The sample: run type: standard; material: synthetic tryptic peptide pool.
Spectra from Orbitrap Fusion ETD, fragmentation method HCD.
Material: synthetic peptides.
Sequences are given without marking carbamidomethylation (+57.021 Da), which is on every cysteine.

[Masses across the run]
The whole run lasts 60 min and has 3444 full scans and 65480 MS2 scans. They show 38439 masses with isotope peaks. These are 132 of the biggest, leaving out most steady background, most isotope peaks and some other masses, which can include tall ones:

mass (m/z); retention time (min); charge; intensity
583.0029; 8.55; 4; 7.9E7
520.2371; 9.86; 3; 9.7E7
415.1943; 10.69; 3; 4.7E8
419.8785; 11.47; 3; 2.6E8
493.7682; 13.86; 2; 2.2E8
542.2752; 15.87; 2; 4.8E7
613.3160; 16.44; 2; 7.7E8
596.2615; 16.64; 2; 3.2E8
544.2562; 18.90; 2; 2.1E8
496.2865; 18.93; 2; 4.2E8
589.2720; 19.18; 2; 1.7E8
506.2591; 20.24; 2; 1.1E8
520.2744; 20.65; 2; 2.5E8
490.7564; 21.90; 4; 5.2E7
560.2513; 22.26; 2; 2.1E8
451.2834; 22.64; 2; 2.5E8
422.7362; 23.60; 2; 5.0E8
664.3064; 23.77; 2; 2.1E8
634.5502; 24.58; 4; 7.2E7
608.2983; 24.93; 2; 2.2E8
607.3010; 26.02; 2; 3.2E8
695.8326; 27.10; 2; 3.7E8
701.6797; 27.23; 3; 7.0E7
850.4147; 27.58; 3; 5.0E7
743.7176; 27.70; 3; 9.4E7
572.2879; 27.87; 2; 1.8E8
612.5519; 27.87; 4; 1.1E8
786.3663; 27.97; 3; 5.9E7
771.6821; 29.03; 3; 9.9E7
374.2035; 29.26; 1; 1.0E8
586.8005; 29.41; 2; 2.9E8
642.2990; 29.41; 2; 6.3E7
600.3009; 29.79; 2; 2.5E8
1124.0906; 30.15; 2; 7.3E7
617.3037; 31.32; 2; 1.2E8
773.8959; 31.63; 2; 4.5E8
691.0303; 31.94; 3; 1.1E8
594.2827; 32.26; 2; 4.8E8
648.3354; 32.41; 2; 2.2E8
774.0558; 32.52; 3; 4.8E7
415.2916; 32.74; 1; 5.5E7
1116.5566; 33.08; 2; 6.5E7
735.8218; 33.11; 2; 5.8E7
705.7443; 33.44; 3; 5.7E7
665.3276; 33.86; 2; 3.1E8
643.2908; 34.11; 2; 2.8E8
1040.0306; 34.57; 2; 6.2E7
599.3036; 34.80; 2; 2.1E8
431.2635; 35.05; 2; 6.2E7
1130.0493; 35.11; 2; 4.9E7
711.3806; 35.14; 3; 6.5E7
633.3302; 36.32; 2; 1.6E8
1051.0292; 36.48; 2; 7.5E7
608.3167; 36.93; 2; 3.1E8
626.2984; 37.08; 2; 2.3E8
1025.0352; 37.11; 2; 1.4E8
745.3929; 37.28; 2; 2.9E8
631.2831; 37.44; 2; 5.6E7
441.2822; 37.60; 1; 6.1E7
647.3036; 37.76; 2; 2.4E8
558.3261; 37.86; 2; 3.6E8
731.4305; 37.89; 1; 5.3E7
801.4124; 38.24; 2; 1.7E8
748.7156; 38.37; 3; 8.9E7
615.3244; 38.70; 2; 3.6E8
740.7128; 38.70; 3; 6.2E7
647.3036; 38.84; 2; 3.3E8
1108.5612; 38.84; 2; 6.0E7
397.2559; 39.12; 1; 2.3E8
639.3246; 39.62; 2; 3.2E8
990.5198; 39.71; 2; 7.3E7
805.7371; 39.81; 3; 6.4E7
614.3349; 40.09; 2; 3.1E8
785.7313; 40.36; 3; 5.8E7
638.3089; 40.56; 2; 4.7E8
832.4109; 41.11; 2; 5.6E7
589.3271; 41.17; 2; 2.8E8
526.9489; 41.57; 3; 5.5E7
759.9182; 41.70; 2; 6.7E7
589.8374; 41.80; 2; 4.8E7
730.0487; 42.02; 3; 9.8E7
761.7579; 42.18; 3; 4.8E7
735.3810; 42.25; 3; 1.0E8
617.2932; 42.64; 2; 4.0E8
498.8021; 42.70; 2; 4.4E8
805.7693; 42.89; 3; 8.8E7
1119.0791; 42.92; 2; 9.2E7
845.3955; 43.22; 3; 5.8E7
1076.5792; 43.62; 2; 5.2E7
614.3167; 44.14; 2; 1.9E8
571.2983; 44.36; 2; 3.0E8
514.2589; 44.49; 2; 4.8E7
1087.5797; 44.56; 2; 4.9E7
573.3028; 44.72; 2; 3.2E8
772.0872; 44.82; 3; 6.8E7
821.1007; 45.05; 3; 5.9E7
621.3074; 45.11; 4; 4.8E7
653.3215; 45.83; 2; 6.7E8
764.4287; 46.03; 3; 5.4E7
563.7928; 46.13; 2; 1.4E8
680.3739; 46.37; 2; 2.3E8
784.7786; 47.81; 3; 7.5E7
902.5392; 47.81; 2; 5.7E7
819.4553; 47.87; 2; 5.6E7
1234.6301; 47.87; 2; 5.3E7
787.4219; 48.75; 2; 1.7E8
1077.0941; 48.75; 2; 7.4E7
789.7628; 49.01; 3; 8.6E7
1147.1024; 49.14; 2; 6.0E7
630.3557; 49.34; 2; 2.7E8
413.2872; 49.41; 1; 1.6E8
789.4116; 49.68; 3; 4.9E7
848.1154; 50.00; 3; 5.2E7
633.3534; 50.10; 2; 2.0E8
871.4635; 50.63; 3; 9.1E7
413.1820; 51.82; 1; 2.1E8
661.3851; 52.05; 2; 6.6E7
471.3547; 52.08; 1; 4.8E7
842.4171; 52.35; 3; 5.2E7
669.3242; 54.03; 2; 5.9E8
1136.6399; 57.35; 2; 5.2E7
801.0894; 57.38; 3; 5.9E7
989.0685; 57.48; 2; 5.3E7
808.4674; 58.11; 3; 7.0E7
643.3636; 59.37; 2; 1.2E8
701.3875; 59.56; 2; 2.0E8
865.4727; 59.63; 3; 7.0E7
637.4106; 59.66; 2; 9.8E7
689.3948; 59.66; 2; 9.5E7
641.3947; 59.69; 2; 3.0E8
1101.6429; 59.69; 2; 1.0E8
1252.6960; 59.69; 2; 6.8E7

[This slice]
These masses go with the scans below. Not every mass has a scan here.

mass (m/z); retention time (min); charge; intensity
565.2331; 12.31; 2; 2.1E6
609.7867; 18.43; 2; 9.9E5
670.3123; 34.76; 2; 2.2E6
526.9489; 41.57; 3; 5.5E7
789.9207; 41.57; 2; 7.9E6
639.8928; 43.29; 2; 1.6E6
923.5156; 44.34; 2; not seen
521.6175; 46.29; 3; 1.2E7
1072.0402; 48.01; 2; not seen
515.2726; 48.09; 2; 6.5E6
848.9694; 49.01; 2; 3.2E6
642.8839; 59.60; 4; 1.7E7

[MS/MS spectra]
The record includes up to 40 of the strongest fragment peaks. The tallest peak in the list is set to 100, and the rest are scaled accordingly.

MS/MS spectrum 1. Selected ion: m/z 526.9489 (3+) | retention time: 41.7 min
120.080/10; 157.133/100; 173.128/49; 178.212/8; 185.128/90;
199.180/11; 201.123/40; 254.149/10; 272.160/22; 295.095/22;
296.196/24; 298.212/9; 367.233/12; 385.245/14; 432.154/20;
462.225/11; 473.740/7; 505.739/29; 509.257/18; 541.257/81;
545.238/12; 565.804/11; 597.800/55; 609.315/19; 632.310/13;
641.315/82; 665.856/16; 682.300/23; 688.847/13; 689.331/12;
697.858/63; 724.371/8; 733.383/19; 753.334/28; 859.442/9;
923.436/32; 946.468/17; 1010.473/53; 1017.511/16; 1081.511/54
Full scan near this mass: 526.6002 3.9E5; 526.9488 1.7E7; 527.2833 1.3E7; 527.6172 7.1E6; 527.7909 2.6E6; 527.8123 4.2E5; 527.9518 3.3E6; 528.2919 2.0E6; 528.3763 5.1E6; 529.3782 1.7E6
Top hit: LALSIASGLAHLHM(+15.99)E
Probability: 99%
Next best: none close
What each peak is: a(2) = 157.133, internal LS-28 = 173.128, b(2) = 185.128, internal LS = 201.123, internal ALS-18 = 254.149, internal ALS = 272.160, y(2) = 295.095, b(3) = 298.212, b(4)-18 = 367.233, b(4) = 385.245, y(3) = 432.154, y(8)(2+) = 462.225, y(9)-64(2+) = 473.740, y(9)(2+) = 505.739, y(10)-64(2+) = 509.257, y(10)(2+) = 541.257, y(4) = 545.238, y(11)-64(2+) = 565.804, y(11)(2+) = 597.800, y(12)-64(2+) = 609.315, y(12)-18(2+) = 632.310, y(12)(2+) = 641.315, y(13)-64(2+) = 665.856, y(5) = 682.300, y(13)-18(2+) = 688.847, y(6)-64 = 689.331, y(13)(2+) = 697.858, y(14)-18(2+) = 724.371, y(14)(2+) = 733.383, y(6) = 753.334, y(8)-64 = 859.442, y(8) = 923.436, y(9)-64 = 946.468, y(9) = 1010.473, y(10)-64 = 1017.511, y(10) = 1081.511

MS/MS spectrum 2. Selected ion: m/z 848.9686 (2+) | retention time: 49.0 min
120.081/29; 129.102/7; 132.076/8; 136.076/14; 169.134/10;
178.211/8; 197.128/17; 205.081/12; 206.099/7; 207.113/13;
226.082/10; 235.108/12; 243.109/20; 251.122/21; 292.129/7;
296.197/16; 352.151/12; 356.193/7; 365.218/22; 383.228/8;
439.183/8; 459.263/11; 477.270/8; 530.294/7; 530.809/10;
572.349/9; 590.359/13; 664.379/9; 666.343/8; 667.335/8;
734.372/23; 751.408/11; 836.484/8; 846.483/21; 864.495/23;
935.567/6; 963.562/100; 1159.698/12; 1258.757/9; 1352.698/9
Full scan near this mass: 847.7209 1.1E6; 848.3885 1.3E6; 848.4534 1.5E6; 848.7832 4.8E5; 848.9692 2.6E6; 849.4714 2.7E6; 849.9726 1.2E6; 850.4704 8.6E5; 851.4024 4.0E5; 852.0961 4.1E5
Top hit: IALTHGASLVPVVSFGE
Probability: 99%
Next best: none close
What each peak is: immonium F = 120.081, internal VP-28 = 169.134, internal VP = 197.128, y(2) = 205.081, internal SF-28 = 207.113, internal SF = 235.108, internal SFG = 292.129, internal VPV = 296.197, y(3) = 352.151, internal PVVS = 383.228, y(4) = 439.183, internal PVVSF = 530.294, b(11)(2+) = 530.809, b(7) = 664.379, y(7) = 734.372, b(8) = 751.408, b(9)-18 = 846.483, b(9) = 864.495, a(10) = 935.567, b(10) = 963.562, b(13) = 1258.757

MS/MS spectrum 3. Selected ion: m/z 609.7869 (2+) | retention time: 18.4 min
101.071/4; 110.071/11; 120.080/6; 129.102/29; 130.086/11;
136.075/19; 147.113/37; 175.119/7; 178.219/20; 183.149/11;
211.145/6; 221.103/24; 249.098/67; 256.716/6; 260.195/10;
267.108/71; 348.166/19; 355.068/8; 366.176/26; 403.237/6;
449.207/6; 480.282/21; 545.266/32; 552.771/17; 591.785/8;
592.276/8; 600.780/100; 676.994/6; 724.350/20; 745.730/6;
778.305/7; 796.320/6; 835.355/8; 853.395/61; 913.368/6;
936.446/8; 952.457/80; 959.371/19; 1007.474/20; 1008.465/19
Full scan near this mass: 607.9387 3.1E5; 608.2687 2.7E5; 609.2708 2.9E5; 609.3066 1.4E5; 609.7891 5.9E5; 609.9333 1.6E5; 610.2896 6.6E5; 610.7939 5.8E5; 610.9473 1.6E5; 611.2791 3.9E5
Top hit: EHVEEDGYIK
Probability: 99%
Next best: none close
What each peak is: immonium H = 110.071, y(1)-18 = 129.102, y(1)-17 = 130.086, immonium Y = 136.075, y(1) = 147.113, b(2)-18 = 249.098, y(2) = 260.195, b(2) = 267.108, b(3)-18 = 348.166, b(3) = 366.176, internal DGYI = 449.207, y(4) = 480.282, y(9)(2+) = 545.266, parent-18(2+) = 600.780, y(6) = 724.350, b(7)-18 = 778.305, b(7) = 796.320, y(7) = 853.395, y(8) = 952.457, b(8) = 959.371

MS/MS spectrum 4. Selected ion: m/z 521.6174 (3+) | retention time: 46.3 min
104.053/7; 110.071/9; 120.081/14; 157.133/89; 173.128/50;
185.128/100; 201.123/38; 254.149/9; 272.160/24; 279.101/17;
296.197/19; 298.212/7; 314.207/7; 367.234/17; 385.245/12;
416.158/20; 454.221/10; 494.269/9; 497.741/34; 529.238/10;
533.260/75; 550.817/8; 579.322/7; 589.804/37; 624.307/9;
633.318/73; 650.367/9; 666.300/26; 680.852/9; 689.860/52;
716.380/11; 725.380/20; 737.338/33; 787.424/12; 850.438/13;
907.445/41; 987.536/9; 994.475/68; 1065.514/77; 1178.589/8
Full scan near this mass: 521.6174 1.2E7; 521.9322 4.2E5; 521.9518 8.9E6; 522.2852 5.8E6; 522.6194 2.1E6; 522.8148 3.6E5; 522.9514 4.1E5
Relative to scan 1, this peptide measures about 15.99 Da lighter. Recurring here: that scan's b(2), b(3) and b(4). Moved by the same mass: that scan's y(2) to 279.101, y(3) to 416.158, y(4) to 529.238, y(5) to 666.300, y(6) to 737.338.
Top hit: LALSIASGLAHLHME
Probability: 99%
Next best: none close
What each peak is: immonium M = 104.053, immonium H = 110.071, a(2) = 157.133, internal LS-28 = 173.128, b(2) = 185.128, internal LS = 201.123, internal ALS-18 = 254.149, internal ALS = 272.160, y(2) = 279.101, internal LSI-18 = 296.197, b(3) = 298.212, internal LSI = 314.207, b(4)-18 = 367.234, b(4) = 385.245, y(3) = 416.158, y(8)(2+) = 454.221, y(9)(2+) = 497.741, y(4) = 529.238, y(10)(2+) = 533.260, y(11)(2+) = 589.804, y(12)-18(2+) = 624.307, y(12)(2+) = 633.318, y(5) = 666.300, y(13)-18(2+) = 680.852, y(13)(2+) = 689.860, y(14)-18(2+) = 716.380, y(14)(2+) = 725.380, y(6) = 737.338, y(8) = 907.445, y(9) = 994.475, y(10) = 1065.514, y(11) = 1178.589

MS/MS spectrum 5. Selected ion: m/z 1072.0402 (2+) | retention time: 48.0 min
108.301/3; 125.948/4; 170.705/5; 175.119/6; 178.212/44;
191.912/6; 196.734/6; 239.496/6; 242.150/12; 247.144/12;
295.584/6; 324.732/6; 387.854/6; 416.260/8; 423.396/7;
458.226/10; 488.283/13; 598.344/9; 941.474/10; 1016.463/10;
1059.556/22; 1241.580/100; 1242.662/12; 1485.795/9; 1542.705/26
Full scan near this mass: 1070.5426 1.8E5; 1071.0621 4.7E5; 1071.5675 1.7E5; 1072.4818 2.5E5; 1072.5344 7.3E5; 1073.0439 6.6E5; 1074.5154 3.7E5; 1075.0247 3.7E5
Top hit: FVIQISDVPQSSEDIYFR
Probability: 90%
Next best: none close
What each peak is: y(1) = 175.119, internal IQ = 242.150, b(2) = 247.144, b(4) = 488.283, y(8) = 1016.463, y(10) = 1241.580, y(13) = 1542.705

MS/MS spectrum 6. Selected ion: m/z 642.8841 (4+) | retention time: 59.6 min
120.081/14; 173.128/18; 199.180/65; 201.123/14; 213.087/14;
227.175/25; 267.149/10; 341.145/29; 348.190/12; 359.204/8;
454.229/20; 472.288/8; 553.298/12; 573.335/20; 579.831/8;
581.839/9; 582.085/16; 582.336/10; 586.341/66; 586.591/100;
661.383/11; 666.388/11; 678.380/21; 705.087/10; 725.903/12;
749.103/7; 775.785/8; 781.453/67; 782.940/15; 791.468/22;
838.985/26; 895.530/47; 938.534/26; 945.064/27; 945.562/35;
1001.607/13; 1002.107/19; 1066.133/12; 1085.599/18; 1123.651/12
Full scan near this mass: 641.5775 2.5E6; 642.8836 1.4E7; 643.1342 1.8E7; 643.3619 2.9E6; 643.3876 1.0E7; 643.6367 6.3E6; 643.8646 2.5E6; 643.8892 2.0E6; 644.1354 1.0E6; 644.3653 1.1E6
Top hit: LLPDQLVLLLEHLLEQKTLSPR
Probability: 99%
Next best: none close
What each peak is: a(2) = 199.180, b(2) = 227.175, internal PDQ = 341.145, y(3) = 359.204, internal LPDQ = 454.229, y(4) = 472.288, internal PDQLV = 553.298, y(5) = 573.335, y(20)(4+) = 586.341, y(20)(4+) 13C = 586.591, y(11)(2+) = 661.383, internal PDQLVL = 666.388, y(12)(2+) = 725.903, y(19)(3+) = 749.103, y(20)(3+) = 781.453, y(14)(2+) = 838.985, y(15)(2+) = 895.530, y(16)(2+) = 945.064, y(16)(2+) 13C = 945.562, y(17)(2+) = 1001.607, y(17)(2+) 13C = 1002.107

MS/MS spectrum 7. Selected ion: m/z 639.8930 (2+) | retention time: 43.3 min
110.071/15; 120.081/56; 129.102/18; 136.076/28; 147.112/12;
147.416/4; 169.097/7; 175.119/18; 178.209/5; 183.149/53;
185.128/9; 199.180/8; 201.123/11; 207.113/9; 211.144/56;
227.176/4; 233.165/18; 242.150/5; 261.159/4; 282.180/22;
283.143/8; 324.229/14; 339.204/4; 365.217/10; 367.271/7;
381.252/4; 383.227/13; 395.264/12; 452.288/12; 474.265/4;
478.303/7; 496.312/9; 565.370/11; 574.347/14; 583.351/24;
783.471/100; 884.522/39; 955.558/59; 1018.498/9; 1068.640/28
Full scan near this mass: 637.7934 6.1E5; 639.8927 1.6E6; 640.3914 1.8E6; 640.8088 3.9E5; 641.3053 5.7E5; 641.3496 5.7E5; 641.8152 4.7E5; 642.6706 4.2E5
Top hit: LPIATPLVAVER
Probability: 99%
Next best: none close
What each peak is: y(1) = 175.119, a(2) = 183.149, internal IA = 185.128, b(2) = 211.144, internal PIA = 282.180, b(3) = 324.229, a(4) = 367.271, internal PLVA = 381.252, internal PIAT = 383.227, b(4) = 395.264, y(4) = 474.265, b(5)-18 = 478.303, b(5) = 496.312, y(11)-18(2+) = 574.347, y(11)(2+) = 583.351, y(7) = 783.471, y(8) = 884.522, y(9) = 955.558, y(10) = 1068.640

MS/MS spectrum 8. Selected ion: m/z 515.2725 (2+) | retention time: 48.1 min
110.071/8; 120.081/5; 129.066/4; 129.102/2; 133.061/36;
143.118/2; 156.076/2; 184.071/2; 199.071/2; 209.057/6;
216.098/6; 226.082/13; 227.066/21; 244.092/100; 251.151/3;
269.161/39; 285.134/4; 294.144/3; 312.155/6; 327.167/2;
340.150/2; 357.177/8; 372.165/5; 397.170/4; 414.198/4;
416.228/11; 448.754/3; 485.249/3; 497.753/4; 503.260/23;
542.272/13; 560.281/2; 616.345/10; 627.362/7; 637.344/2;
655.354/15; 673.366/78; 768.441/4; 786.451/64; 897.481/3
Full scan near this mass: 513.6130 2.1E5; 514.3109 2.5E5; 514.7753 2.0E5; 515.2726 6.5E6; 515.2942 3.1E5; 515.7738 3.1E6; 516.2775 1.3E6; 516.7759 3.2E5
Top hit: DQLGLSFHL
Probability: 99%
Next best: none close
What each peak is: immonium H = 110.071, immonium F = 120.081, a(2) = 216.098, b(2)-18 = 226.082, b(2)-17 = 227.066, b(2) = 244.092, y(2)-18 = 251.151, y(2) = 269.161, internal FH = 285.134, b(3)-17 = 340.150, b(3) = 357.177, internal SFH = 372.165, b(4)-17 = 397.170, b(4) = 414.198, y(3) = 416.228, y(8)-18(2+) = 448.754, y(4)-18 = 485.249, y(4) = 503.260, y(5) = 616.345, y(6)-18 = 655.354, y(6) = 673.366, y(7)-18 = 768.441, y(7) = 786.451, y(8)-17 = 897.481

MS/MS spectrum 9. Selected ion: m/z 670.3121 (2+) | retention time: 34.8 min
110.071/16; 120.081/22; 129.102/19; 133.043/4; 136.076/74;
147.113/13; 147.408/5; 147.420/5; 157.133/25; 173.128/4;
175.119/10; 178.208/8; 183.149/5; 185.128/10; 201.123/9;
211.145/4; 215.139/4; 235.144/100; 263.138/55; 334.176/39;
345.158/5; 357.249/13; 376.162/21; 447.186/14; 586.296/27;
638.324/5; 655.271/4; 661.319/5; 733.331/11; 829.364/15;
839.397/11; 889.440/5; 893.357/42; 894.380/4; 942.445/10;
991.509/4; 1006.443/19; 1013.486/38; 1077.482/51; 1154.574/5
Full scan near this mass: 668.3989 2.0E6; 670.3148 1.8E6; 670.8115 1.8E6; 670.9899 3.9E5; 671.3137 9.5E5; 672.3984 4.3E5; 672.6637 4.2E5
Top hit: YVAICM(+15.99)PLHYG
Probability: 99%
Next best: none close
What each peak is: immonium H = 110.071, immonium C(cam) = 133.043, immonium Y = 136.076, internal AI-28 = 157.133, internal PL-28 = 183.149, internal AI = 185.128, internal PL = 211.145, a(2) = 235.144, b(2) = 263.138, b(3) = 334.176, internal AIC = 345.158, y(3) = 376.162, y(7)(2+) = 447.186, y(5) = 586.296, y(6) = 733.331, y(7)-64 = 829.364, y(7) = 893.357, y(8)-64 = 942.445, y(8) = 1006.443, y(9)-64 = 1013.486, y(9) = 1077.482

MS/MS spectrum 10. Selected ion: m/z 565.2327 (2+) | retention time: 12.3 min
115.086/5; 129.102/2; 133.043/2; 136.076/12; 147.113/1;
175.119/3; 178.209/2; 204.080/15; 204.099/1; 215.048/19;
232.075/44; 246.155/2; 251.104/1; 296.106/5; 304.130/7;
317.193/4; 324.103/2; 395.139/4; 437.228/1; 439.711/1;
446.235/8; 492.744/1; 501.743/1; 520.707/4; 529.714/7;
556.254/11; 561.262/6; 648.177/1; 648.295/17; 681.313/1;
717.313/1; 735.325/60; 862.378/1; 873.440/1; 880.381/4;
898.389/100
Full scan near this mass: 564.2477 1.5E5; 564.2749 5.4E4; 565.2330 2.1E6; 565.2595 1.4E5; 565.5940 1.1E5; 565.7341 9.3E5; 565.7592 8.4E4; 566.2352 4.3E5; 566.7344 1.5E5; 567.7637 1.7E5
Top hit: ACYSSDEAAR
Probability: 99%
Next best: none close
What each peak is: immonium C(cam) = 133.043, immonium Y = 136.076, y(1) = 175.119, a(2) = 204.080, b(2) = 232.075, y(2) = 246.155, internal YS = 251.104, internal CY-28 = 296.106, y(3) = 317.193, internal CY = 324.103, b(3) = 395.139, y(4) = 446.235, y(9)-18(2+) = 520.707, y(9)(2+) = 529.714, y(5) = 561.262, y(6) = 648.295, y(7)-18 = 717.313, y(7) = 735.325, y(8)-18 = 880.381, y(8) = 898.389

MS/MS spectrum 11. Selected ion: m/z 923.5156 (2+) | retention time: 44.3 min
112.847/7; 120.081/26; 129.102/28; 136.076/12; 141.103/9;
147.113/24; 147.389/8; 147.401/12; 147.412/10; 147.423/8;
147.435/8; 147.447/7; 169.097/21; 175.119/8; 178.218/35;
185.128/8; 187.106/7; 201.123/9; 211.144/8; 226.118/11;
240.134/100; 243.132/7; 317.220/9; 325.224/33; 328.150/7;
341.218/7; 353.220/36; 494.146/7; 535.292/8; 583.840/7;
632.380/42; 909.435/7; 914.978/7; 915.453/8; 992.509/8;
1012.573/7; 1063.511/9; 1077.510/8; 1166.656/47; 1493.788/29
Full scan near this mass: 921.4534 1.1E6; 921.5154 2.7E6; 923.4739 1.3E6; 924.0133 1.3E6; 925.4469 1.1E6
Top hit: PAALPTEPGPSPVPAFLGK
Probability: 90%
Next best: none close
What each peak is: immonium F = 120.081, y(1)-18 = 129.102, a(2) = 141.103, y(1) = 147.113, b(2) = 169.097, internal AL = 185.128, y(2)-17 = 187.106, internal LP = 211.144, b(3) = 240.134, y(3) = 317.220, a(4) = 325.224, internal PTE = 328.150, b(4) = 353.220, y(11)(2+) = 535.292, y(12)(2+) = 583.840, y(6) = 632.380, parent-17(2+) = 914.978, y(10) = 1012.573, y(12) = 1166.656, y(15) = 1493.788

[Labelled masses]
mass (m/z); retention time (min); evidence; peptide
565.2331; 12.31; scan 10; ACYSSDEAAR
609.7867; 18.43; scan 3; EHVEEDGYIK
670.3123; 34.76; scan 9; YVAICM(+15.99)PLHYG
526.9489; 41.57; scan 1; LALSIASGLAHLHM(+15.99)E
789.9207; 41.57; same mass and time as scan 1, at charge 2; LALSIASGLAHLHM(+15.99)E
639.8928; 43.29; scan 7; LPIATPLVAVER
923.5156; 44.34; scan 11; PAALPTEPGPSPVPAFLGK
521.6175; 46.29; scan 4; LALSIASGLAHLHME
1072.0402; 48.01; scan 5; FVIQISDVPQSSEDIYFR
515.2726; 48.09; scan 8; DQLGLSFHL
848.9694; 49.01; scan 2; IALTHGASLVPVVSFGE
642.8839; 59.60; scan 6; LLPDQLVLLLEHLLEQKTLSPR